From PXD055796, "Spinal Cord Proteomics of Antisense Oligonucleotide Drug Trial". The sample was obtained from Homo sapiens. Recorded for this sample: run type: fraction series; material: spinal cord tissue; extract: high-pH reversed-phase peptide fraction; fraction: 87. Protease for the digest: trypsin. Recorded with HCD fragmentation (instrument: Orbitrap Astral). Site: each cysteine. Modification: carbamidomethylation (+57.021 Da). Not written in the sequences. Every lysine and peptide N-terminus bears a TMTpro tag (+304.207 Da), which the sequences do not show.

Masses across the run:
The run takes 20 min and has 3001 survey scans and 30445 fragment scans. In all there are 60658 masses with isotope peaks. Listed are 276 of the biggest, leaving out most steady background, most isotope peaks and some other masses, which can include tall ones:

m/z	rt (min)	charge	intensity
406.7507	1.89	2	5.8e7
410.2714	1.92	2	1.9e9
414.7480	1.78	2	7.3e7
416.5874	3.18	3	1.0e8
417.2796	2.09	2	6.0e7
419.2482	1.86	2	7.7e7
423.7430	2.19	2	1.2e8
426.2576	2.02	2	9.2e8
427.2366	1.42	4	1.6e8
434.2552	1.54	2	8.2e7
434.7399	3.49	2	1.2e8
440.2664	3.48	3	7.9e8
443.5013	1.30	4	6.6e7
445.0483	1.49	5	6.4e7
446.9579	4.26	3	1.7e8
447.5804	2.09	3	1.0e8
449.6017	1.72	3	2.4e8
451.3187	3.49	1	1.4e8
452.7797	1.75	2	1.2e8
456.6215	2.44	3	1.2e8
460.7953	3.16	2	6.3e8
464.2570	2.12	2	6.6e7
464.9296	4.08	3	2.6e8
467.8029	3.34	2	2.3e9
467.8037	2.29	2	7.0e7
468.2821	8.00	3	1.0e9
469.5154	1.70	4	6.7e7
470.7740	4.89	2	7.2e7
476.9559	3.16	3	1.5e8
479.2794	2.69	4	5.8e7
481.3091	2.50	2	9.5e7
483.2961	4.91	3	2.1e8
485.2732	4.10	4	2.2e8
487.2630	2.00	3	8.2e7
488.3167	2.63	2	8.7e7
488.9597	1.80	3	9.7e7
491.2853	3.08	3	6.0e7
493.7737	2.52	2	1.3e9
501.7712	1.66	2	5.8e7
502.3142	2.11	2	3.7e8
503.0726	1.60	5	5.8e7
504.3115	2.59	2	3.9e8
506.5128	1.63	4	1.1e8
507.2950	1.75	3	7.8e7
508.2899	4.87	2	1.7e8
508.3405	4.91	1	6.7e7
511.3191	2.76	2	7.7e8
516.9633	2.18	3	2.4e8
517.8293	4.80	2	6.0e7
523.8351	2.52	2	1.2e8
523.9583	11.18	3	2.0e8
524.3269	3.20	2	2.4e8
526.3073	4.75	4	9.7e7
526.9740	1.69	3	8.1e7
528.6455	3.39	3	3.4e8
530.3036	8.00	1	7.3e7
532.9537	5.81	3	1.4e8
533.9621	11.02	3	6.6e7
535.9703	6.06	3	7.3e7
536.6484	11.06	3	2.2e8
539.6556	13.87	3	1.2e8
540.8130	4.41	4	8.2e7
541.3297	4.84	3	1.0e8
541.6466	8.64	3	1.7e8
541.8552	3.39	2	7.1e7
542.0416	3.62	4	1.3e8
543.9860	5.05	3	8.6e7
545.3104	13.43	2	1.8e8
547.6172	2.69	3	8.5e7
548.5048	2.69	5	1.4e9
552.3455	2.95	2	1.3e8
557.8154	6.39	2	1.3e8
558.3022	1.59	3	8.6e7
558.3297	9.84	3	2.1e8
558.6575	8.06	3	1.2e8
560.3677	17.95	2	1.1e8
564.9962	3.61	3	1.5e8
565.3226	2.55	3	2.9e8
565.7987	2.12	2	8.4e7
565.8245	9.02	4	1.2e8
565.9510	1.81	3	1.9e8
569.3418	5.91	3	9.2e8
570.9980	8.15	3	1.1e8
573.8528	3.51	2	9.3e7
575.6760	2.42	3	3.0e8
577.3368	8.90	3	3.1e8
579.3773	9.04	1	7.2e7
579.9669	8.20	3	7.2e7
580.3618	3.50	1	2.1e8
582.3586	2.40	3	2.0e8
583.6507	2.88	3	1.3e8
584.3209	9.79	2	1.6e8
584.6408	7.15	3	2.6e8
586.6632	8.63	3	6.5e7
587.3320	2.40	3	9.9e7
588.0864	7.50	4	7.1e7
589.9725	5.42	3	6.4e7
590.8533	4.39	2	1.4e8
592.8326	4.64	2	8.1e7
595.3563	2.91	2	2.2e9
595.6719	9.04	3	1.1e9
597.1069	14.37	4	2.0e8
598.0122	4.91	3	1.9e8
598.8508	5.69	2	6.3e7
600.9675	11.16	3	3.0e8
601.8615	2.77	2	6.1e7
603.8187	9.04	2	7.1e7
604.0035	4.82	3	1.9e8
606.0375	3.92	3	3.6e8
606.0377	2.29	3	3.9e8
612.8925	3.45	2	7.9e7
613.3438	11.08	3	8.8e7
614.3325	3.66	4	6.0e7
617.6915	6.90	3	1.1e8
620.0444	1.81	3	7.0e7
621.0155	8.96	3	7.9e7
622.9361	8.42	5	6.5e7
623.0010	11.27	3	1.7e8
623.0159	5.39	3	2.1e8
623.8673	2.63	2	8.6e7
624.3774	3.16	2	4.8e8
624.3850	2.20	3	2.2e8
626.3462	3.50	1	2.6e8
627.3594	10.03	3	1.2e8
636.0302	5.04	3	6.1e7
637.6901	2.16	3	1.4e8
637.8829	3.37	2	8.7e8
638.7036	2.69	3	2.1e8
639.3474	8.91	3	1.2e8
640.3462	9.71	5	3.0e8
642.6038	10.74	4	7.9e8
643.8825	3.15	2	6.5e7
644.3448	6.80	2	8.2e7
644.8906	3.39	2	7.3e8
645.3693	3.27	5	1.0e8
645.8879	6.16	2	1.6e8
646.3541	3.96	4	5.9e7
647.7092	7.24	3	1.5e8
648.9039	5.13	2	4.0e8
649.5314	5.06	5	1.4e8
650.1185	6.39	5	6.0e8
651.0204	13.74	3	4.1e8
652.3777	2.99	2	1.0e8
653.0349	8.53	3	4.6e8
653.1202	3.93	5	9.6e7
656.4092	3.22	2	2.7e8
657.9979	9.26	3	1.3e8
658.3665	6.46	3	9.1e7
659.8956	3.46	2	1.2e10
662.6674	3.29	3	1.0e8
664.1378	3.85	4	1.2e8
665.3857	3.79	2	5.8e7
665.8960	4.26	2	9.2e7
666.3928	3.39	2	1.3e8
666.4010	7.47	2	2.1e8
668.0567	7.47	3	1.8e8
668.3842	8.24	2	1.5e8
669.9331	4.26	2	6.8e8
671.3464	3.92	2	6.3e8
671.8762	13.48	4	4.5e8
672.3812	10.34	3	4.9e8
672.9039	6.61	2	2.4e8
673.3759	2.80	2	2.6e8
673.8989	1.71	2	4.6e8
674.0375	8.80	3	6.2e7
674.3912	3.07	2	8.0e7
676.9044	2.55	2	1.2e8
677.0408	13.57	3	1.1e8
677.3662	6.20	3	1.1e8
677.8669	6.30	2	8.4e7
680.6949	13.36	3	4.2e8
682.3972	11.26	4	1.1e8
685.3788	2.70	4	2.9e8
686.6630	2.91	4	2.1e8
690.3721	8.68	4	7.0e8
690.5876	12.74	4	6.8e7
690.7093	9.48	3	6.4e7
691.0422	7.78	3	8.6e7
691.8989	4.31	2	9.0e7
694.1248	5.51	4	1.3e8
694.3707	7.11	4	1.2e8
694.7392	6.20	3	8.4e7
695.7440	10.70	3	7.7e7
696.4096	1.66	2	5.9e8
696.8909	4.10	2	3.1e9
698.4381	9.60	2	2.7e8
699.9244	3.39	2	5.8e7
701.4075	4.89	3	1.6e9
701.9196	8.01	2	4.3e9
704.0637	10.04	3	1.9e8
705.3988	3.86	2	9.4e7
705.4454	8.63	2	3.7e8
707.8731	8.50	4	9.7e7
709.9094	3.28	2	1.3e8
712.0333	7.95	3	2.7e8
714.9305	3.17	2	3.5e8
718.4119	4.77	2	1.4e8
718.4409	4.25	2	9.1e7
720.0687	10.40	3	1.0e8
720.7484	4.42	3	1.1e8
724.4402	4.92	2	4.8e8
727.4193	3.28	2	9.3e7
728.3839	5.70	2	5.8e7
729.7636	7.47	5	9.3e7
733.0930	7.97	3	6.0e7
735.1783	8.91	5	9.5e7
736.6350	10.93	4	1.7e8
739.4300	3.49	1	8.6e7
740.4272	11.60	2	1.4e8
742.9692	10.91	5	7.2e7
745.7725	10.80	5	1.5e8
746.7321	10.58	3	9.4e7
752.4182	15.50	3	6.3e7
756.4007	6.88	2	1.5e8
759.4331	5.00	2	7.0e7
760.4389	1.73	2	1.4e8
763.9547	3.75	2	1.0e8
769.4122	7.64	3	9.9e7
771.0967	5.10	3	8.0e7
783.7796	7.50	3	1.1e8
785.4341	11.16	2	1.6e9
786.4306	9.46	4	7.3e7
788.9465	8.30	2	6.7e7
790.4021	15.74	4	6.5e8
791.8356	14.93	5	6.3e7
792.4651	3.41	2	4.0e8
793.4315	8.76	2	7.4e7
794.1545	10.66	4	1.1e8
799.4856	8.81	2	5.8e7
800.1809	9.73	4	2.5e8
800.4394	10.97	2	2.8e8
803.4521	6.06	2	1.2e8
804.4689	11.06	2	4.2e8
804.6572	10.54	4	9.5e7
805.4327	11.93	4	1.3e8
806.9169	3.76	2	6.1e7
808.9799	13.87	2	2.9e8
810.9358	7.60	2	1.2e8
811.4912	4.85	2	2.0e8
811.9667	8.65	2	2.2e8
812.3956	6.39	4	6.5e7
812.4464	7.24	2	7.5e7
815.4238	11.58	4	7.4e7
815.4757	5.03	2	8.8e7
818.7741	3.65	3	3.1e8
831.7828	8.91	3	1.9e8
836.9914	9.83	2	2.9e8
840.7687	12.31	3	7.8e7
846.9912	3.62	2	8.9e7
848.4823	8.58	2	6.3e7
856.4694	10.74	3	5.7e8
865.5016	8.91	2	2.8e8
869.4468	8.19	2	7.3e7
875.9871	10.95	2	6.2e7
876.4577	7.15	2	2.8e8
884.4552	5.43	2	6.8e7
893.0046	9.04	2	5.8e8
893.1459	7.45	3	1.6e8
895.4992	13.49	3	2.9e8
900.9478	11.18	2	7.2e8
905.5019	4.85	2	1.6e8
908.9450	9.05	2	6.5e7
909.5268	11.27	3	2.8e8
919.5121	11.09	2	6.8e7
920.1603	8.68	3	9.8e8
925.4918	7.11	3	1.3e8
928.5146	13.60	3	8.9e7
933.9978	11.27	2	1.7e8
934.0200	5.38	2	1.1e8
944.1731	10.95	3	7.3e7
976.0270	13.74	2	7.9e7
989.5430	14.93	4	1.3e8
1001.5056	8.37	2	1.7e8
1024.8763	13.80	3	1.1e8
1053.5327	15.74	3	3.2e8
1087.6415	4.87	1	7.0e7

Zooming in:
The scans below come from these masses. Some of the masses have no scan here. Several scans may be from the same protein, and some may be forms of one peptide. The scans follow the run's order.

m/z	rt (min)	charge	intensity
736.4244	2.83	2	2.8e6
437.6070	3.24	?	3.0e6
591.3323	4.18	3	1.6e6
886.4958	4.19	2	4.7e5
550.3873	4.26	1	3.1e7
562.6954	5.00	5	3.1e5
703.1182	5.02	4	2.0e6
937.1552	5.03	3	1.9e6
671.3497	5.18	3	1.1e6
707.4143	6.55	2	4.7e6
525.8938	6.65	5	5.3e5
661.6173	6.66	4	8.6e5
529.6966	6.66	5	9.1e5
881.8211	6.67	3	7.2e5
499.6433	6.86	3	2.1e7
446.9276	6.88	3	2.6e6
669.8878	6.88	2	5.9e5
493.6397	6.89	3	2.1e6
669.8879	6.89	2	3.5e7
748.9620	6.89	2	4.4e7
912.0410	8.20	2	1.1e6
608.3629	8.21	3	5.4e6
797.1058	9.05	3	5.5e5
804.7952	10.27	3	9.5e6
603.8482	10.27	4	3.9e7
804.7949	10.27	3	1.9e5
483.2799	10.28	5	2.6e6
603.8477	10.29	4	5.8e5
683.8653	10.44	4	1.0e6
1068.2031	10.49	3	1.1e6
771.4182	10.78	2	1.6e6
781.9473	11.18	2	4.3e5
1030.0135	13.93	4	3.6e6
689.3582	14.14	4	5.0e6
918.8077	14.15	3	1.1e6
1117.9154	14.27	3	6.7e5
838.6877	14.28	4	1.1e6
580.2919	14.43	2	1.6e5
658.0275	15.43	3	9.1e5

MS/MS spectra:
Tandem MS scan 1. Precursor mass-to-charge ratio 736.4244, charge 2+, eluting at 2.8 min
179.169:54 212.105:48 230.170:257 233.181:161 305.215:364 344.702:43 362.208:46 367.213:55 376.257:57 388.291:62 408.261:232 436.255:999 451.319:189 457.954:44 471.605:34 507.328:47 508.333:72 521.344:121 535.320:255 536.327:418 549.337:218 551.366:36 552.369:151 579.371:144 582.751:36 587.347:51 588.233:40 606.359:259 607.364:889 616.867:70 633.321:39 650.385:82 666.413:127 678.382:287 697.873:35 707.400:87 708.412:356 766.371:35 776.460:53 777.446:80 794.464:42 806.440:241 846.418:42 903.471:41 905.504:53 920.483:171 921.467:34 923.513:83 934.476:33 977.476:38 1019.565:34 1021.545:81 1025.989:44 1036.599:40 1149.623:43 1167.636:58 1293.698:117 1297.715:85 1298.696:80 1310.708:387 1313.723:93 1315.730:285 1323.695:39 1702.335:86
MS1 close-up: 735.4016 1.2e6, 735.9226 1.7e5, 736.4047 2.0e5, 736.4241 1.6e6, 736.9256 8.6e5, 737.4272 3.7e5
Labelled peaks:
451.319  y(1)
552.369  y(2)
666.413  y(3)
794.464  y(4)
923.513  y(5)
1036.599  y(6)
436.255  b(1)
549.337  b(2)
678.382  b(3)
806.440  b(4)
920.483  b(5)
1021.545  b(6)
776.460  y(4)-H2O
777.446  y(4)-NH3
905.504  y(5)-H2O
1019.565  y(6)-NH3
903.471  b(5)-NH3
408.261  a(1)
521.344  a(2)
650.385  a(3)
305.215  cleaved tag
Matches:
1. MIEQNTK (prob. 0.99)

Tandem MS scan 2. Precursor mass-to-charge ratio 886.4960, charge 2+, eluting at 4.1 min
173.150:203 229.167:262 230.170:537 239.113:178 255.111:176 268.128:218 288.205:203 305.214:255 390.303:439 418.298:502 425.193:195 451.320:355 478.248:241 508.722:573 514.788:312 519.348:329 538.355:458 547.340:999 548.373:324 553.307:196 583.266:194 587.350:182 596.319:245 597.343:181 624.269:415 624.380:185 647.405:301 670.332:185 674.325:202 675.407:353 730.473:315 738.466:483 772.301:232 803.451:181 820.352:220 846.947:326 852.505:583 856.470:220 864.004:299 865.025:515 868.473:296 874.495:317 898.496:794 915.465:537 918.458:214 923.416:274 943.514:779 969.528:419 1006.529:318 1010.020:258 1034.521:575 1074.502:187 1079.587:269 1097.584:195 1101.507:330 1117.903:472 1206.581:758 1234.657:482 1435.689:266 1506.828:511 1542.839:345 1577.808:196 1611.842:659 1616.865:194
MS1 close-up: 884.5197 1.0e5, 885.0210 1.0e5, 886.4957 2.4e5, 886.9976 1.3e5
Labelled peaks:
451.320  y(1)
538.355  y(2)
738.466  y(4)
898.496  y(5)
969.528  y(6)
1097.584  y(7)
418.298  b(1)
547.340  b(2)
675.407  b(3)
803.451  b(4)
874.495  b(5)
1034.521  b(6)
1234.657  b(8)
1079.587  y(7)-H2O
856.470  b(5)-H2O
390.303  a(1)
519.348  a(2)
647.405  a(3)
1006.529  a(6)
305.214  cleaved tag
Matches:
1. LEQQACLSSK (prob. 0.99)

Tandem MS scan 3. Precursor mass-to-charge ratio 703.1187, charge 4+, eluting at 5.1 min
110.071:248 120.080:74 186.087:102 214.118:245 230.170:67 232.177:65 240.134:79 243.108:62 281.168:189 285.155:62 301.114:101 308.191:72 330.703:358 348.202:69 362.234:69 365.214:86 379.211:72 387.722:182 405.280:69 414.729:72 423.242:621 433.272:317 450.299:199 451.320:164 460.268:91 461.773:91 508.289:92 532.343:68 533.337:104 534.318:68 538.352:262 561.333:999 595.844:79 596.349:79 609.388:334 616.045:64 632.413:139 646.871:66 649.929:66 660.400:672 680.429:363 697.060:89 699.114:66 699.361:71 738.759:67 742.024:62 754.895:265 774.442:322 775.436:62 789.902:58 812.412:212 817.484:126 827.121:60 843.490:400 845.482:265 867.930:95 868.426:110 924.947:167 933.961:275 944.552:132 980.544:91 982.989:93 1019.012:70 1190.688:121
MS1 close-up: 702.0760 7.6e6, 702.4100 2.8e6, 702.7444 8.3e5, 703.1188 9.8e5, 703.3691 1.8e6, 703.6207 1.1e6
Labelled peaks:
451.320  y(1)
538.352  y(2)
609.388  y(3)
680.429  y(4)
843.490  y(5)
980.544  y(6)
365.214  y(7)+++
1190.688  y(8)
595.844  y(8)++
754.895  y(11)++
812.412  y(12)++
982.989  y(15)++
362.234  b(1)
433.272  b(2)
561.333  b(3)
660.400  b(4)
774.442  b(5)
845.482  b(6)
944.552  b(7)
867.930  y(13)-NH3++
924.947  y(14)-NH3++
405.280  a(2)
533.337  a(3)
817.484  a(6)
186.087  internal NA
214.118  internal VN
243.108  internal NQ
285.155  internal VNA
301.114  internal QN[Deamidated]G
348.202  internal PLH
110.071  imm(H)
596.349  y(8)++ isotope
868.426  y(13)-NH3++ isotope
Matches:
1. GAQVNAVNQN[Deamidated]GCTPLHYAASK (prob. 0.98)

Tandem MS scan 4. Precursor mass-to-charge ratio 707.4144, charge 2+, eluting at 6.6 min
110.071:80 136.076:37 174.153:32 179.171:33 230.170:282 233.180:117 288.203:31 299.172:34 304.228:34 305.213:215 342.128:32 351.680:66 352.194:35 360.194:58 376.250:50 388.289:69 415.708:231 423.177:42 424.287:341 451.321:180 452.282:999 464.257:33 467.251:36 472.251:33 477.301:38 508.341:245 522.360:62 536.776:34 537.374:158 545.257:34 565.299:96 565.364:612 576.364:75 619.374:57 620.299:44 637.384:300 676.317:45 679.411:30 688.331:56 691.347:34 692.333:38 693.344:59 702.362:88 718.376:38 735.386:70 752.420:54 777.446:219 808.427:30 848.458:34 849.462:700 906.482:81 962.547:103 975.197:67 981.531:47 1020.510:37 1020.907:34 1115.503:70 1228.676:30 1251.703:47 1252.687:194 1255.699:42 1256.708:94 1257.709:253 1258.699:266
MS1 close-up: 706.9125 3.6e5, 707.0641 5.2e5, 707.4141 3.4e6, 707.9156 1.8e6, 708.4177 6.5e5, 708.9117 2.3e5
Labelled peaks:
451.321  y(1)
508.341  y(2)
637.384  y(3)
849.462  y(5)
962.547  y(6)
452.282  b(1)
565.364  b(2)
777.446  b(4)
906.482  b(5)
619.374  y(3)-H2O
735.386  y(4)-NH3
424.287  a(1)
537.374  a(2)
342.128  internal PDE
305.213  cleaved tag
Matches:
1. FLPDEGK (prob. 0.99)

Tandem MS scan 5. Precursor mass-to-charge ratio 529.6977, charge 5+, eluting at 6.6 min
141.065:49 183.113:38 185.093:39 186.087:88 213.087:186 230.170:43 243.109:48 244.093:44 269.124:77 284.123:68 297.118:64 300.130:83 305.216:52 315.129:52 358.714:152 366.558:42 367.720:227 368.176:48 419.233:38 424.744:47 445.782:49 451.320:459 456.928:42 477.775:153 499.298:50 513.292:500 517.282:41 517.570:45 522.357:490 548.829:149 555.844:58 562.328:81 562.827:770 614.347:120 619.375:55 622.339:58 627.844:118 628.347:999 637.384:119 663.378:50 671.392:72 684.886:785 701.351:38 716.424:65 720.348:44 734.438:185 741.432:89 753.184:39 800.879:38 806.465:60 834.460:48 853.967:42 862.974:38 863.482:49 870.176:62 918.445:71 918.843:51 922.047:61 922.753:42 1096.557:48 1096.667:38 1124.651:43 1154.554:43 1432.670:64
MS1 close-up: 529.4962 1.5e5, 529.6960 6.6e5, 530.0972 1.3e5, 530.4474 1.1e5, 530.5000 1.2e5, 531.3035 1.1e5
Labelled peaks:
451.320  y(1)
522.357  y(2)
637.384  y(3)
734.438  y(4)
367.720  y(4)++
424.744  y(5)++
517.282  y(8)++
477.775  b(5)++
513.292  b(6)++
1124.651  b(7)
562.827  b(7)++
628.347  b(8)++
419.233  b(8)+++
684.886  b(9)++
456.928  b(9)+++
741.432  b(10)++
834.460  b(12)++
862.974  b(13)++
619.375  y(3)-H2O
716.424  y(4)-H2O
358.714  y(4)-H2O++
853.967  b(13)-H2O++
185.093  internal PD-CO
186.087  internal AN
213.087  internal PD
243.109  internal GAN
244.093  internal EGG
284.123  internal PDA
300.130  internal GGAN
315.129  internal EGGA
305.216  cleaved tag
863.482  b(13)++ isotope
Matches:
1. NRHEIAVMLLEGGANPDAK isolated at M+1 (prob. 0.99)

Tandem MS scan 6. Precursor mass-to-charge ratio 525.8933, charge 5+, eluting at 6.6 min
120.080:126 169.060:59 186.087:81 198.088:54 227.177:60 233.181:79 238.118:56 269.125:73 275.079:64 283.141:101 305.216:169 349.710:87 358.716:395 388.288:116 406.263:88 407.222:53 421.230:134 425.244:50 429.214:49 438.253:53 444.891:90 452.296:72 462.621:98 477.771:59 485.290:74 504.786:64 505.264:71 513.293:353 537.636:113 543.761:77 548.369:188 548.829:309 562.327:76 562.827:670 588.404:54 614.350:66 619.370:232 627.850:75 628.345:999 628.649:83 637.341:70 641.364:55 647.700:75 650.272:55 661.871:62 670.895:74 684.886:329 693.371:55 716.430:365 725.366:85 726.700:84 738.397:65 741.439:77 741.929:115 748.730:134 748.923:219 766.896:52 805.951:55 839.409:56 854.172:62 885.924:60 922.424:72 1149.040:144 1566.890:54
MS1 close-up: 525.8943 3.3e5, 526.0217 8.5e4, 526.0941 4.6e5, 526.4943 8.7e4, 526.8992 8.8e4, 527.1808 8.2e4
Labelled peaks:
619.370  y(3)
716.430  y(4)
358.716  y(4)++
421.230  b(4)++
477.771  b(5)++
513.293  b(6)++
562.827  b(7)++
628.345  b(8)++
684.886  b(9)++
741.439  b(10)++
805.951  b(11)++
537.636  b(11)+++
637.341  b(15)+++
349.710  y(4)-H2O++
407.222  y(5)-NH3++
504.786  b(6)-NH3++
169.060  internal D[Dehydrated]A
186.087  internal AN
283.141  internal ANP
305.216  cleaved tag
Matches:
1. NRHEIAVMLLEGGANPD[Dehydrated]AK (prob. 0.85)
2. none of these (prob. 0.15)

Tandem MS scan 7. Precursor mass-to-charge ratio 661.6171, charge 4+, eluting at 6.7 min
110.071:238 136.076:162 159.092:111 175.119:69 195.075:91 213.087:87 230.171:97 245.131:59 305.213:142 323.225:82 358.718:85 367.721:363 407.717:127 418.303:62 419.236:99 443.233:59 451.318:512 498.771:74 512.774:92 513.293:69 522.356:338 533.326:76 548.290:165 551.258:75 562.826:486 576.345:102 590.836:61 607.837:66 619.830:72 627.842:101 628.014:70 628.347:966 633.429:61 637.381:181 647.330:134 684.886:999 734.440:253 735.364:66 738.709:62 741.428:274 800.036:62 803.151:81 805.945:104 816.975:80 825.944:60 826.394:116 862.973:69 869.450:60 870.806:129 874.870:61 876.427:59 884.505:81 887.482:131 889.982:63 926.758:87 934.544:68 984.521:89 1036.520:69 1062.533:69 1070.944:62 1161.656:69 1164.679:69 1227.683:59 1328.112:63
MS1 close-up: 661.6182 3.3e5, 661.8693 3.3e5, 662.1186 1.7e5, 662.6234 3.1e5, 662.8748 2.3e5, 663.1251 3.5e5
Compared with scan 6, the neutral mass is about 18.01 Da heavier. The peaks in common include scan 6's b(6)++, b(7)++, b(8)++, b(9)++, b(10)++ and b(11)++. Moved by the same mass, divided by the ion's charge: scan 6's y(3) to 637.381, y(4) to 734.440, y(4)++ to 367.721.
Labelled peaks:
451.318  y(1)
522.356  y(2)
637.381  y(3)
734.440  y(4)
367.721  y(4)++
513.293  b(6)++
562.826  b(7)++
628.347  b(8)++
419.236  b(8)+++
684.886  b(9)++
741.428  b(10)++
805.945  b(11)++
862.973  b(13)++
358.718  y(4)-H2O++
619.830  b(8)-NH3++
825.944  b(12)-NH3++
889.982  b(14)-NH3++
213.087  internal PD
245.131  internal ML
110.071  imm(H)
305.213  cleaved tag
Matches:
1. NRHEIAVMLLEGGANPDAK (prob. 0.99)

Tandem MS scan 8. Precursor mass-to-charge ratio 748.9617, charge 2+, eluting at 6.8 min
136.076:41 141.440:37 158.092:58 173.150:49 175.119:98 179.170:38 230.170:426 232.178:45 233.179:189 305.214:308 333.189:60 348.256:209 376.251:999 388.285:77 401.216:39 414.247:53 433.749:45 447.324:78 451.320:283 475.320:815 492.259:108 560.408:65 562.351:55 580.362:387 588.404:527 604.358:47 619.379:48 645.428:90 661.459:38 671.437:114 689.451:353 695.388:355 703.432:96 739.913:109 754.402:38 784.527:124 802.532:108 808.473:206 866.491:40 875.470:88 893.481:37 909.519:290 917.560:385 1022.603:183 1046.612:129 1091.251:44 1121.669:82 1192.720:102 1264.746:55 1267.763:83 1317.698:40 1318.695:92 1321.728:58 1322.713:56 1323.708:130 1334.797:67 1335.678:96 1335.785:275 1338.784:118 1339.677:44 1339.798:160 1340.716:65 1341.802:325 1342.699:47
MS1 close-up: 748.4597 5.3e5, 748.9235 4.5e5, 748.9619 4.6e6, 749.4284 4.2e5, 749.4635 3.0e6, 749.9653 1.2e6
Labelled peaks:
451.320  y(1)
580.362  y(2)
695.388  y(3)
808.473  y(4)
909.519  y(5)
1022.603  y(6)
1121.669  y(7)
376.251  b(1)
475.320  b(2)
588.404  b(3)
689.451  b(4)
802.532  b(5)
917.560  b(6)
1046.612  b(7)
562.351  y(2)-H2O
671.437  b(4)-H2O
784.527  b(5)-H2O
348.256  a(1)
447.324  a(2)
560.408  a(3)
661.459  a(4)
305.214  cleaved tag
Matches:
1. AVLTIDEK (prob. 0.99)

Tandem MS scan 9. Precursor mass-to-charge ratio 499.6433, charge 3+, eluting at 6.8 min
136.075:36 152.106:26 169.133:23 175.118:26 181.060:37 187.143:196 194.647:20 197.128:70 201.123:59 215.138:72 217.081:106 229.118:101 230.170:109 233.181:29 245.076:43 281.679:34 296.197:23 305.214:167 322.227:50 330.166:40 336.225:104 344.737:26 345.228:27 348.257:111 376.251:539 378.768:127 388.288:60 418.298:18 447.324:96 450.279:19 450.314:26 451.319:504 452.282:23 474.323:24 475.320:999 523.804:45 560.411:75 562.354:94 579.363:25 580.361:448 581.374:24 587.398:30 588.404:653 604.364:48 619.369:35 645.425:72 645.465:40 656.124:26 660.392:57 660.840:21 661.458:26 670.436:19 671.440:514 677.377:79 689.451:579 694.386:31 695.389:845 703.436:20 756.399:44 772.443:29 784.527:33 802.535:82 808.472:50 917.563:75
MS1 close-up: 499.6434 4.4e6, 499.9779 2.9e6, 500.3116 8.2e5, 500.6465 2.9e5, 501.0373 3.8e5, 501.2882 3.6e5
Same neutral mass as scan 8, at another charge and at about the same time. Recurring here: scan 8's b(3), b(4), b(5), b(6), y(1), y(2), y(3) and y(4).
Labelled peaks:
451.319  y(1)
580.361  y(2)
695.389  y(3)
808.472  y(4)
376.251  b(1)
475.320  b(2)
588.404  b(3)
689.451  b(4)
802.535  b(5)
917.563  b(6)
562.354  y(2)-H2O
281.679  y(2)-H2O++
677.377  y(3)-H2O
671.440  b(4)-H2O
784.527  b(5)-H2O
348.257  a(1)
447.324  a(2)
560.411  a(3)
661.458  a(4)
187.143  internal LT-CO
197.128  internal LT-H2O
201.123  internal ID-CO
215.138  internal LT
217.081  internal DE-CO
229.118  internal ID
245.076  internal DE
330.166  internal TID
305.214  cleaved tag
Matches:
1. AVLTIDEK (prob. 0.99)

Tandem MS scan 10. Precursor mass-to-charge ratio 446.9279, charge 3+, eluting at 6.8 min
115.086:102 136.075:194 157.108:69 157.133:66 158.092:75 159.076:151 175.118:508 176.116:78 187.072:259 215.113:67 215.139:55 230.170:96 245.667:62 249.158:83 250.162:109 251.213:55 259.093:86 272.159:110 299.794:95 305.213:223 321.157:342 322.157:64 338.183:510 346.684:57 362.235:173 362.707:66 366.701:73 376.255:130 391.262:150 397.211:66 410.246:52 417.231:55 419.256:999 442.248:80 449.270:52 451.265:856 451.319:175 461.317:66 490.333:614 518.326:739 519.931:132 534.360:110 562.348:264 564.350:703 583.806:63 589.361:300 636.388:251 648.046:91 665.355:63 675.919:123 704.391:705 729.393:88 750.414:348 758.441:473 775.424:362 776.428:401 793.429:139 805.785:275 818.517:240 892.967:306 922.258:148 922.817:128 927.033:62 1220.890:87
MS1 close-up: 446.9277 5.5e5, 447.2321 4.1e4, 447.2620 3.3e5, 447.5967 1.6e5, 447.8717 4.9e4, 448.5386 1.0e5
Labelled peaks:
175.118  y(1)
338.183  y(2)
451.265  y(3)
564.350  y(4)
750.414  y(6)
362.235  b(1)
419.256  b(2)
518.326  b(3)
589.361  b(4)
704.391  b(5)
775.424  b(6)
157.108  y(1)-H2O
158.092  y(1)-NH3
321.157  y(2)-NH3
366.701  y(6)-H2O++
391.262  a(2)
490.333  a(3)
159.076  internal AD-CO
187.072  internal AD
136.075  imm(Y)
305.213  cleaved tag
Matches:
1. GGVADALLYR (prob. 0.99)

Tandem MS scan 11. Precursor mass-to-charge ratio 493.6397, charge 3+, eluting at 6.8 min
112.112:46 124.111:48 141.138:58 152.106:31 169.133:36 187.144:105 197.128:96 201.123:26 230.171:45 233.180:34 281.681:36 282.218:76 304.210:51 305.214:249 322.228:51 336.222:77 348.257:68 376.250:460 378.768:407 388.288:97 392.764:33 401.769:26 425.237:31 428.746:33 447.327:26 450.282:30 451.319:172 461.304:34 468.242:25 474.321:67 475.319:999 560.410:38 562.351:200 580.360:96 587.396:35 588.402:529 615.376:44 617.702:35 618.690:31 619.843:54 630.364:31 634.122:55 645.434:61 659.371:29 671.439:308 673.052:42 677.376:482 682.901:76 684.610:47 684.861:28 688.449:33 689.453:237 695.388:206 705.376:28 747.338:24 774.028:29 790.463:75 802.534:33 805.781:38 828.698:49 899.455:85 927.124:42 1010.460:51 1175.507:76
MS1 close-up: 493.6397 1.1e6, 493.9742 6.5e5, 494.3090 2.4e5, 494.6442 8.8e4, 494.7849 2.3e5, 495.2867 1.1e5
Against scan 9, this peptide measures about 18.01 Da lighter. The peaks in common include scan 9's b(1), b(2), b(3), b(4), b(5), y(1) and y(2). Moved by the same mass: that scan's y(3) to 677.376, y(4) to 790.463.
Labelled peaks:
451.319  y(1)
580.360  y(2)
677.376  y(3)
790.463  y(4)
376.250  b(1)
475.319  b(2)
588.402  b(3)
689.453  b(4)
802.534  b(5)
562.351  y(2)-H2O
281.681  y(2)-H2O++
659.371  y(3)-H2O
671.439  b(4)-H2O
348.257  a(1)
447.327  a(2)
560.410  a(3)
425.237  internal LTID[Dehydrated]
305.214  cleaved tag
Matches:
1. AVLTID[Dehydrated]EK (prob. 0.80)
2. AVLTIDE[Dehydrated]K (prob. 0.05)
Localization is not certain.

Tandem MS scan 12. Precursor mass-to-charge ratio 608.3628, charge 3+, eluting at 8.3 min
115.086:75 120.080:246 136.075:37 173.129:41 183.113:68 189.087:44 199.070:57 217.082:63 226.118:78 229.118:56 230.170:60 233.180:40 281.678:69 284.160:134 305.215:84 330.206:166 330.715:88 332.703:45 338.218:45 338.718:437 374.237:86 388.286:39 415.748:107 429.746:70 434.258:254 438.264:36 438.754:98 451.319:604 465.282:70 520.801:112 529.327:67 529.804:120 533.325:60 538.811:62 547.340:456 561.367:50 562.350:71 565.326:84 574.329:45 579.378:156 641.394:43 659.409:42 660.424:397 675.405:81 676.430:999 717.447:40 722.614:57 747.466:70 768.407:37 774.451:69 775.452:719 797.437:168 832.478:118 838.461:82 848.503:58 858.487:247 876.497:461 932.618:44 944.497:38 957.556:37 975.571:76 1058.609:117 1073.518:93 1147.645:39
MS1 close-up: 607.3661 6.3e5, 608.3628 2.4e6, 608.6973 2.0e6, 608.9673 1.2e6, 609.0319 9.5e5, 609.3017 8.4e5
Labelled peaks:
451.319  y(1)
579.378  y(2)
676.430  y(3)
338.718  y(3)++
747.466  y(4)
374.237  y(4)++
434.258  b(1)
547.340  b(2)
660.424  b(3)
775.452  b(4)
876.497  b(5)
975.571  b(6)
1147.645  b(8)
561.367  y(2)-H2O
562.350  y(2)-NH3
281.678  y(2)-NH3++
659.409  y(3)-NH3
330.206  y(3)-NH3++
529.327  b(2)-H2O
858.487  b(5)-H2O
957.556  b(6)-H2O
1058.609  b(7)-H2O
848.503  a(5)
189.087  internal DT-CO
199.070  internal DT-H2O
217.082  internal DT
226.118  internal PQ
229.118  internal LD
305.215  cleaved tag
Matches:
1. ELLDTVTAPQK (prob. 0.99)

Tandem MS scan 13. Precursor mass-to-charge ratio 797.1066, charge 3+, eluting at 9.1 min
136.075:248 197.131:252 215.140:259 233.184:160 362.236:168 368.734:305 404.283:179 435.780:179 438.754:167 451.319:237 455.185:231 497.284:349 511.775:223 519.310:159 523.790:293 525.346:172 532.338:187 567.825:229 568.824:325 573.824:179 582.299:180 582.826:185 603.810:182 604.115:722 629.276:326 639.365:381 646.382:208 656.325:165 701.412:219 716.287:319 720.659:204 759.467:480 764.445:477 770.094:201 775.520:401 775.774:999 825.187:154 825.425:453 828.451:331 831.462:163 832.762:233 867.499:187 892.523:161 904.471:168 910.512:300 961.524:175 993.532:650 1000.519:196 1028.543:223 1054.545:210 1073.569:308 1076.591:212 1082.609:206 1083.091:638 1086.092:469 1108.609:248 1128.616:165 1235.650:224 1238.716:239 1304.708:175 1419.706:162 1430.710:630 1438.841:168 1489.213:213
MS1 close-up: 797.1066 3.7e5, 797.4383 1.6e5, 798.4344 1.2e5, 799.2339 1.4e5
Labelled peaks:
451.319  y(1)
368.734  y(3)++
497.284  y(6)++
362.236  b(1)
646.382  b(4)
759.467  b(5)
1304.708  y(9)-CH4SO
775.774  parent-CH4SO+++
136.075  imm(Y)
Matches:
1. GVNAIVYM[Oxidation]IDAADREK (prob. 0.90)

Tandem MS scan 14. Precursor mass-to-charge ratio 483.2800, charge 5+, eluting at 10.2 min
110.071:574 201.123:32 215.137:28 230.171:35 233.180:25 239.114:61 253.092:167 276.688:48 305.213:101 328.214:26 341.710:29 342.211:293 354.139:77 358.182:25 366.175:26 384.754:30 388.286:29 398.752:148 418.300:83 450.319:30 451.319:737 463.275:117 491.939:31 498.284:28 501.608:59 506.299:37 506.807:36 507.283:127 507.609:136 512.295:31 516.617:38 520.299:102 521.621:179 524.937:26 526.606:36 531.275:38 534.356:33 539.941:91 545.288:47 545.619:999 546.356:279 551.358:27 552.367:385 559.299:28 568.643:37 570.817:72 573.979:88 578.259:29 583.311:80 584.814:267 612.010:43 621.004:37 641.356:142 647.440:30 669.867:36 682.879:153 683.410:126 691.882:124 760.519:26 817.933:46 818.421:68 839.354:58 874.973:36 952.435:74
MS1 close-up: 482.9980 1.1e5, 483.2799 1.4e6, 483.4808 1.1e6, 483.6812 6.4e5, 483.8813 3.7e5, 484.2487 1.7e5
Labelled peaks:
451.319  y(1)
552.367  y(2)
276.688  y(2)++
418.300  b(1)
546.356  b(2)
683.410  b(3)
342.211  b(3)++
398.752  b(4)++
463.275  b(5)++
520.299  b(6)++
584.814  b(7)++
641.356  b(8)++
691.882  b(9)++
507.283  b(10)+++
817.933  b(11)++
545.619  b(11)+++
583.311  b(12)+++
621.004  b(13)+++
534.356  y(2)-H2O
647.440  y(3)-H2O
760.519  y(4)-H2O
506.807  y(6)-H2O++
682.879  b(9)-H2O++
215.137  internal LT
239.114  internal TH
253.092  internal HD
354.139  internal THD
366.175  internal HDI
110.071  imm(H)
305.213  cleaved tag
Matches:
1. LQHLENELTHDIITK (prob. 0.99)

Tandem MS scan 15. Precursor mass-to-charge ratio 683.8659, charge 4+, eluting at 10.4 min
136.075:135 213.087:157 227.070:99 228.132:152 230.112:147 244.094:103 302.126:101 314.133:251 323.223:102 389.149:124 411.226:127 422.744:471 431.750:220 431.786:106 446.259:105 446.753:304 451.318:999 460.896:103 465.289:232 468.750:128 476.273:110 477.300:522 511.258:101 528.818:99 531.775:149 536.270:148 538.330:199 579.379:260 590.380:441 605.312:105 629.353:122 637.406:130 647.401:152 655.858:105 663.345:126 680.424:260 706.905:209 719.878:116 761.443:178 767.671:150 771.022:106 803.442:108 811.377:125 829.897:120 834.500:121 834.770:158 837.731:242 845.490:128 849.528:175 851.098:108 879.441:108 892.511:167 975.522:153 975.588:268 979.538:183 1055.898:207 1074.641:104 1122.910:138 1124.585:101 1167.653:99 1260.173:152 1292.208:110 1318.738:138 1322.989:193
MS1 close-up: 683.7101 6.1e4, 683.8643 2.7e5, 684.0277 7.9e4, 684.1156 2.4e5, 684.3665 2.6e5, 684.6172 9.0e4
Labelled peaks:
451.318  y(1)
579.379  y(2)
680.424  y(3)
892.511  y(5)
446.753  y(5)++
979.538  y(6)
829.897  y(11)++
879.441  y(12)++
477.300  b(2)
590.380  b(3)
647.401  b(4)
761.443  b(5)
975.588  b(7)
1074.641  b(8)
1124.585  y(7)-H2O
314.133  internal PDT
389.149  internal DIC
136.075  imm(Y)
Matches:
1. TAIGNTLVQDICYSPDTQK (prob. 0.99)

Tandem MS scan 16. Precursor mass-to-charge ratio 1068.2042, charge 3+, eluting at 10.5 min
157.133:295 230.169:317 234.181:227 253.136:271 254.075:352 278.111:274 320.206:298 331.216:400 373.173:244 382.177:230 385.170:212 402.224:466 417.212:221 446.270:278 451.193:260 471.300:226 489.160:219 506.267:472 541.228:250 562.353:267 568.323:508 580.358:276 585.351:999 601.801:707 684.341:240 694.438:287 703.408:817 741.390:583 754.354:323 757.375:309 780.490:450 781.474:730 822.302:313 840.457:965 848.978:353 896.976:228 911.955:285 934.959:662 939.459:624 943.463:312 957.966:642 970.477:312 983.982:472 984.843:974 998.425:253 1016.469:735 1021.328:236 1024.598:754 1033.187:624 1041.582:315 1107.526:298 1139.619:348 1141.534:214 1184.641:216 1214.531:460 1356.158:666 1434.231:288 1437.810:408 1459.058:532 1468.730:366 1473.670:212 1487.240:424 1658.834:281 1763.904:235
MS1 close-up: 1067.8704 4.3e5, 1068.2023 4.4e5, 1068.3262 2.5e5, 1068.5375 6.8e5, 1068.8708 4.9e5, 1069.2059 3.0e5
Labelled peaks:
580.358  y(2)
780.490  y(4)
1041.582  y(7)
741.390  b(3)
840.457  b(4)
1024.598  b(6)
1139.619  b(7)
562.353  y(2)-H2O
757.375  y(12)-NH3++
Matches:
1. LCYVALDFEQEM[Oxidation]ATVASSSSLEK (prob. 0.90)

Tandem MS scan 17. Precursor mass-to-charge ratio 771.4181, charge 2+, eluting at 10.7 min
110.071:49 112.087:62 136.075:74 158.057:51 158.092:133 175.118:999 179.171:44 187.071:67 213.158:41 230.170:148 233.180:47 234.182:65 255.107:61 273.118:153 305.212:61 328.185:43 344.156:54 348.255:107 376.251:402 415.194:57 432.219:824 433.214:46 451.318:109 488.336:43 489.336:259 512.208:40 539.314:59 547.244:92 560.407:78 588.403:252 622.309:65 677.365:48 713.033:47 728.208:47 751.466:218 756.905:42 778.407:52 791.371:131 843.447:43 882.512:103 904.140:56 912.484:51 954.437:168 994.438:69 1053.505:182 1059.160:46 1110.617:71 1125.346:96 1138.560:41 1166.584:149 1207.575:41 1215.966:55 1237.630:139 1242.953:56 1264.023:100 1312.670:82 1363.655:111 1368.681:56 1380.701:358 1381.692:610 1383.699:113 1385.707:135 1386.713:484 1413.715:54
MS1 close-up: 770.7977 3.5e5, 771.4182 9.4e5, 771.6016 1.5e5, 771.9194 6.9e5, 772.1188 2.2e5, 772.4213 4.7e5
Labelled peaks:
175.118  y(1)
432.219  y(4)
547.244  y(5)
791.371  y(7)
954.437  y(8)
1053.505  y(9)
1166.584  y(10)
376.251  b(1)
489.336  b(2)
588.403  b(3)
751.466  b(4)
882.512  b(5)
1110.617  b(7)
158.092  y(1)-NH3
273.118  y(2)-NH3
344.156  y(3)-NH3
415.194  y(4)-NH3
348.255  a(1)
560.407  a(3)
187.071  internal DA
213.158  internal IV
112.087  imm(R-NH3)
136.075  imm(Y)
305.212  cleaved tag
Matches:
1. AIVYMIDAADR (prob. 0.99)

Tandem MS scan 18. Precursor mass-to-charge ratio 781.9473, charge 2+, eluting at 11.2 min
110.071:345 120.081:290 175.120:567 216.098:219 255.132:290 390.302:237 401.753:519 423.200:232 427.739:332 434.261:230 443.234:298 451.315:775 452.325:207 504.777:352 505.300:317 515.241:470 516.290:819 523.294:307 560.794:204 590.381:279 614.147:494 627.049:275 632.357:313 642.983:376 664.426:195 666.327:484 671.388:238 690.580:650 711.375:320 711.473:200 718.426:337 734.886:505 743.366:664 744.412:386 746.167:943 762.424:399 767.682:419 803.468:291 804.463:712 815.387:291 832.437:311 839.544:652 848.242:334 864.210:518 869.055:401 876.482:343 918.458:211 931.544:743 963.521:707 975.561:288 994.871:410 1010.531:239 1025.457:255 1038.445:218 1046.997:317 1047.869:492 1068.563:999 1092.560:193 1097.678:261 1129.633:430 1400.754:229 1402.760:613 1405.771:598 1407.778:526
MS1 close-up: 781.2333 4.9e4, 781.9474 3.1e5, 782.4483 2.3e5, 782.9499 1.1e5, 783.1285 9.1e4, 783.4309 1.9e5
Labelled peaks:
175.120  y(1)
632.357  y(6)
832.437  y(8)
1129.633  y(11)
434.261  b(1)
505.300  b(2)
931.544  b(6)
590.381  a(3)
Matches:
1. EALLAEMGVAVR (prob. 0.90)

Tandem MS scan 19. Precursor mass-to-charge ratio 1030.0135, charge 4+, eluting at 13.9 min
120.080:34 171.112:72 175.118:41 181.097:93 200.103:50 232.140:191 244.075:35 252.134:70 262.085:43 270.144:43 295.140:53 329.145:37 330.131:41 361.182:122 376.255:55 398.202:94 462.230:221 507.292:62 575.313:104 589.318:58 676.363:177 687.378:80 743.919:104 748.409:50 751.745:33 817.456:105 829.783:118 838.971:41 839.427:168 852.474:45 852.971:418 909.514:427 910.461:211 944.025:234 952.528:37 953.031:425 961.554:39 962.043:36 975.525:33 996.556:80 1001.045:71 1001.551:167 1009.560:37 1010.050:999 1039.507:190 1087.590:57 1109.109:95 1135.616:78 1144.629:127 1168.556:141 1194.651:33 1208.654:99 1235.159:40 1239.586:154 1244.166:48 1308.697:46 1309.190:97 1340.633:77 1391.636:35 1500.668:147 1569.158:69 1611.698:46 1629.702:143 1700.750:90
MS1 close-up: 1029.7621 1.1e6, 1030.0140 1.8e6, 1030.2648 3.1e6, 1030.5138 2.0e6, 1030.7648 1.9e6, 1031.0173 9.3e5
Labelled peaks:
175.118  y(1)
232.140  y(2)
361.182  y(3)
181.097  y(3)++
462.230  y(4)
575.313  y(5)
676.363  y(6)
839.427  y(7)
910.461  y(8)
1039.507  y(9)
1168.556  y(10)
1239.586  y(11)
1340.633  y(12)
1500.668  y(13)
1629.702  y(14)
1700.750  y(15)
376.255  b(1)
507.292  b(2)
589.318  b(8)++
687.378  b(10)++
743.919  b(11)++
817.456  b(12)++
852.971  b(13)++
909.514  b(14)++
953.031  b(15)++
1010.050  b(16)++
1109.109  b(18)++
1144.629  b(19)++
1208.654  b(20)++
1244.166  b(21)++
1308.697  b(22)++
1611.698  y(14)-H2O
944.025  b(15)-H2O++
1001.045  b(16)-H2O++
1001.551  b(16)-NH3++
1135.616  b(19)-H2O++
1235.159  b(21)-H2O++
200.103  internal AQ
244.075  internal CT-H2O
252.134  internal PTA-H2O
262.085  internal CT
270.144  internal PTA
329.145  internal QAE
330.131  internal AEE
398.202  internal PTAQ
120.080  imm(F)
1309.190  b(22)++ isotope
Matches:
1. AMASINERPVIFALSNPTAQAECTAEEAYTLTEGR isolated at M+1 (prob. 0.99)

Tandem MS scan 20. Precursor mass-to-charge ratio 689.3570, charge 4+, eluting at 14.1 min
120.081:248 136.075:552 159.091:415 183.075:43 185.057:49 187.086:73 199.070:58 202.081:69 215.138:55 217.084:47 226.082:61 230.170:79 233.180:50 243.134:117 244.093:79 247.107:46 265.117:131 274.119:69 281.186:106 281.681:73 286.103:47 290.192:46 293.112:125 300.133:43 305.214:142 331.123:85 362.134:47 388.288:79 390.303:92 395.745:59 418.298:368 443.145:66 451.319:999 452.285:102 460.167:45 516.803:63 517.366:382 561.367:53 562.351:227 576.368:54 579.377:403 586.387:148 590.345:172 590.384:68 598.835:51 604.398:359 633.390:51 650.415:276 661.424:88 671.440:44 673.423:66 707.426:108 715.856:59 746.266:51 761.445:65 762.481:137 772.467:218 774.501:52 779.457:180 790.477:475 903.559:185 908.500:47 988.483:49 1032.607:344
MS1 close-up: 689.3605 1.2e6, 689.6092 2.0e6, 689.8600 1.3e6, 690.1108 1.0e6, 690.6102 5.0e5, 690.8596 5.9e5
Labelled peaks:
451.319  y(1)
579.377  y(2)
290.192  y(2)++
650.415  y(3)
779.457  y(4)
908.500  y(5)
715.856  y(10)++
418.298  b(1)
517.366  b(2)
604.398  b(3)
790.477  b(4)
903.559  b(5)
1032.607  b(6)
561.367  y(2)-H2O
562.351  y(2)-NH3
281.681  y(2)-NH3++
633.390  y(3)-NH3
761.445  y(4)-H2O
586.387  b(3)-H2O
772.467  b(4)-H2O
390.303  a(1)
762.481  a(4)
202.081  internal SN
215.138  internal LE-CO
226.082  internal NE-H2O
243.134  internal LE
244.093  internal NE
265.117  internal EY-CO
274.119  internal SW
293.112  internal EY
331.123  internal SNE
460.167  internal SNEE
120.081  imm(F)
136.075  imm(Y)
159.091  imm(W)
305.214  cleaved tag
Matches:
1. IVSWLEYESSFSNEEAQK (prob. 0.99)

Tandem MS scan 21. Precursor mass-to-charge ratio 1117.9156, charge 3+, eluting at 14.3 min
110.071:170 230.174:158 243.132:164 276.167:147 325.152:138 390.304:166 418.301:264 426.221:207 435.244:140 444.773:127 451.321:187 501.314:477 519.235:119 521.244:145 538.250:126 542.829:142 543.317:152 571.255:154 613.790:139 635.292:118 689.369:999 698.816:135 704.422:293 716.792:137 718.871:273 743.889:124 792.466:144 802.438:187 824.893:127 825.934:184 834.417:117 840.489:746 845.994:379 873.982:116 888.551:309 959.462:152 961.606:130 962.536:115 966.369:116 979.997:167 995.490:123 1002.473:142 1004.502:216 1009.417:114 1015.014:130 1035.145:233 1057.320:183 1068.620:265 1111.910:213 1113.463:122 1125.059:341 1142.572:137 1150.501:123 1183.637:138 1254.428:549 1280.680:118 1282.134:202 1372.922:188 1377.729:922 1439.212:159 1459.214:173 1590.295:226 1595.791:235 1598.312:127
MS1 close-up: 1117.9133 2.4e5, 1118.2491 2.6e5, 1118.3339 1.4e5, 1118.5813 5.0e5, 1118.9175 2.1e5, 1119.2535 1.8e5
Labelled peaks:
501.314  y(4)
840.489  y(7)
1068.620  y(9)
1183.637  y(10)
1280.680  y(11)
1377.729  y(12)
689.369  y(12)++
1015.014  y(18)++
1439.212  y(26)++
418.301  b(1)
704.422  b(5)
888.551  b(7)
1142.572  b(19)++
1459.214  y(27)-NH3++
390.304  a(1)
1111.910  parent-H2O+++
538.250  internal PPDLD
110.071  imm(H)
Matches:
1. LGGTALAQCFSQLGEHPPDLDLPENLVR (prob. 0.90)

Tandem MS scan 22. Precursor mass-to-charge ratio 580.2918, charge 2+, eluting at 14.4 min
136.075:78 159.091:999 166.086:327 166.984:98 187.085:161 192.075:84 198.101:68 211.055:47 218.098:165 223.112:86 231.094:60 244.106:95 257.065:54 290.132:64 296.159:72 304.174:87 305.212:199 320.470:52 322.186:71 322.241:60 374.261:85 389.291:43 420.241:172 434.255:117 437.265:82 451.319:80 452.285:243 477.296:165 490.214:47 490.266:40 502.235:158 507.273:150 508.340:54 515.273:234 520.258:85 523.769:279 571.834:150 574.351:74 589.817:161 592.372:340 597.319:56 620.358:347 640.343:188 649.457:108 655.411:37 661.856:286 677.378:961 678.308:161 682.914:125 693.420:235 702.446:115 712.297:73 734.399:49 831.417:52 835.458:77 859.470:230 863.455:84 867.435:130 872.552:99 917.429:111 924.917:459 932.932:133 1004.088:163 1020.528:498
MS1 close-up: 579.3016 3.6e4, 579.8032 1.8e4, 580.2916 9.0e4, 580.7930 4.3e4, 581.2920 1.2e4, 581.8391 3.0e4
Labelled peaks:
166.086  y(1)
420.241  b(1)
507.273  b(2)
620.358  b(3)
677.378  b(4)
863.455  b(5)
835.458  a(5)
159.091  imm(W)
305.212  cleaved tag
Matches:
1. DSIGWMF (prob. 0.90)
2. DSLGWMF (prob. 0.05)
I/L variants: identical fragment masses.

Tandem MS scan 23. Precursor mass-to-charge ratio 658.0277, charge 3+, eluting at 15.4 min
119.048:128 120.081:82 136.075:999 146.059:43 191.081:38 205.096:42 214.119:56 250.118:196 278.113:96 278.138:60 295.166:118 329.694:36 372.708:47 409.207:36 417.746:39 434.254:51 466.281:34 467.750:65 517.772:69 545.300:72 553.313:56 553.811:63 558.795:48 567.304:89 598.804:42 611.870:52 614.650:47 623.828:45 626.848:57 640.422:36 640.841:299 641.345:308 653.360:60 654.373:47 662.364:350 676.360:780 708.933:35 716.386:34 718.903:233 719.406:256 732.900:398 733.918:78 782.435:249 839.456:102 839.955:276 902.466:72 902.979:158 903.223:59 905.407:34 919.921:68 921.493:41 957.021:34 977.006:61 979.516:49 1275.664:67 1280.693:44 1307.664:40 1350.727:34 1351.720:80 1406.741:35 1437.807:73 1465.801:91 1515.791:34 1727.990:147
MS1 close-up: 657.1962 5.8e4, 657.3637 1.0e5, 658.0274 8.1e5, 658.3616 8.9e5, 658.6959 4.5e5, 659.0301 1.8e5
Labelled peaks:
295.166  y(2)
409.207  y(3)
839.456  y(7)
434.254  b(1)
662.364  b(3)
517.772  b(6)++
567.304  b(7)++
1280.693  b(8)
640.841  b(8)++
1351.720  b(9)
676.360  b(9)++
732.900  b(10)++
782.435  b(11)++
921.493  y(8)-NH3
558.795  b(7)-NH3++
214.119  internal VN
250.118  internal NY-CO
278.113  internal NY
120.081  imm(F)
136.075  imm(Y)
641.345  b(8)++ isotope
Matches:
1. ELDRDTVFALVNYI (prob. 0.99)

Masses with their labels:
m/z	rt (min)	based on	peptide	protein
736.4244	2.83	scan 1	MIEQNTK	SERPINA1
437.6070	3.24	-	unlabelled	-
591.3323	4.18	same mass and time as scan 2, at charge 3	LEQQACLSSK	SPOCK2
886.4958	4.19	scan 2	LEQQACLSSK	SPOCK2
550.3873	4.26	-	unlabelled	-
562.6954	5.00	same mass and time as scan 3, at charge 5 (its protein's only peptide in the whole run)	GAQVNAVNQN[Deamidated]GCTPLHYAASK	PSMD10 (rests on one peptide)
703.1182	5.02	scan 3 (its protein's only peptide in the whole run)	GAQVNAVNQN[Deamidated]GCTPLHYAASK	PSMD10 (rests on one peptide)
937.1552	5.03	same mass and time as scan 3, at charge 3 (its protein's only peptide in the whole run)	GAQVNAVNQN[Deamidated]GCTPLHYAASK	PSMD10 (rests on one peptide)
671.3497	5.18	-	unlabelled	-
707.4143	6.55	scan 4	FLPDEGK	SERPINA1
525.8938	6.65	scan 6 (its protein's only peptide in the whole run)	NRHEIAVMLLEGGANPD[Dehydrated]AK	PSMD10 (rests on one peptide)
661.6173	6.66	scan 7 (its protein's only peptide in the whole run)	NRHEIAVMLLEGGANPDAK	PSMD10 (rests on one peptide)
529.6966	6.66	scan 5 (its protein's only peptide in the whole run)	NRHEIAVMLLEGGANPDAK isolated at M+1	PSMD10 (rests on one peptide)
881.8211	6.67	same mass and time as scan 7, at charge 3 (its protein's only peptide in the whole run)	NRHEIAVMLLEGGANPDAK	PSMD10 (rests on one peptide)
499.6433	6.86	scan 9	AVLTIDEK	SERPINA1 (or a close relative)
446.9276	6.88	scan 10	GGVADALLYR	COX7A2
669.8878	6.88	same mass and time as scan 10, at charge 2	GGVADALLYR	COX7A2
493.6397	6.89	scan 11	AVLTID[Dehydrated]EK (site uncertain)	SERPINA1 (or a close relative)
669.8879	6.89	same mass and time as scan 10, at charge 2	GGVADALLYR	COX7A2
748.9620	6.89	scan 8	AVLTIDEK	SERPINA1 (or a close relative)
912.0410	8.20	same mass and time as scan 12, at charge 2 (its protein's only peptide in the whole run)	ELLDTVTAPQK	SERPINF1 (rests on one peptide)
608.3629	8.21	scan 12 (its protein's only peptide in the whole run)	ELLDTVTAPQK	SERPINF1 (rests on one peptide)
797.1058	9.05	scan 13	GVNAIVYM[Oxidation]IDAADREK	ARL8B
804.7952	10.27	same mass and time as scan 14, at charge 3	LQHLENELTHDIITK	SERPINA1
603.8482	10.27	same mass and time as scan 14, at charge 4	LQHLENELTHDIITK	SERPINA1
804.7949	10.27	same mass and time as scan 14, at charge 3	LQHLENELTHDIITK	SERPINA1
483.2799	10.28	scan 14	LQHLENELTHDIITK	SERPINA1
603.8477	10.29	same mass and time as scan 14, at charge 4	LQHLENELTHDIITK	SERPINA1
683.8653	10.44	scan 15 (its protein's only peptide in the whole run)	TAIGNTLVQDICYSPDTQK	PBLD (rests on one peptide)
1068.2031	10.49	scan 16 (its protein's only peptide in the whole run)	LCYVALDFEQEM[Oxidation]ATVASSSSLEK	POTEF (rests on one peptide)
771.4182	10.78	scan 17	AIVYMIDAADR	ARL8B
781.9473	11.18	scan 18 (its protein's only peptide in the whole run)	EALLAEMGVAVR	KIF1C (rests on one peptide)
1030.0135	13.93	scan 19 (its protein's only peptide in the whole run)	AMASINERPVIFALSNPTAQAECTAEEAYTLTEGR isolated at M+1	ME2 (rests on one peptide)
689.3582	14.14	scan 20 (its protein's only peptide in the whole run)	IVSWLEYESSFSNEEAQK	FKBP4 (rests on one peptide)
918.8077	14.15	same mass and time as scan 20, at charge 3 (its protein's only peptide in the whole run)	IVSWLEYESSFSNEEAQK	FKBP4 (rests on one peptide)
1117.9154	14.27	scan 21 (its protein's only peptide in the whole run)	LGGTALAQCFSQLGEHPPDLDLPENLVR	PFAS (rests on one peptide)
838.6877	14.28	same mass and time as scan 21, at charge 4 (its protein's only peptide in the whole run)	LGGTALAQCFSQLGEHPPDLDLPENLVR	PFAS (rests on one peptide)
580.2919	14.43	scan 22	DSIGWMF	SPOCK2 (or a close relative)
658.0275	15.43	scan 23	ELDRDTVFALVNYI	SERPINA1

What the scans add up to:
- Scans 1, 4, 8, 9, 11, 14 and 23: 5 peptides of Alpha-1-antitrypsin (SERPINA1, P01009). These scans cover residues 199-212, 277-298, 360-367 and 398-404 of its 418 residues. 1 of the peptides could also come from a close relative.
- Scans 2 and 22: 2 peptides of Testican-2 (SPOCK2, Q92563). These scans cover residues 161-170 and 248-254 of its 424 residues. 1 of the peptides could also come from a close relative.
- Scans 3, 5, 6 and 7: 2 peptides of 26S proteasome non-ATPase regulatory subunit 10 (PSMD10, O75832). These scans cover residues 96-135 of its 226 residues.
- Scans 13 and 17: 2 peptides of ADP-ribosylation factor-like protein 8B (ARL8B, Q9NVJ2). These scans cover residues 88-103 of its 186 residues.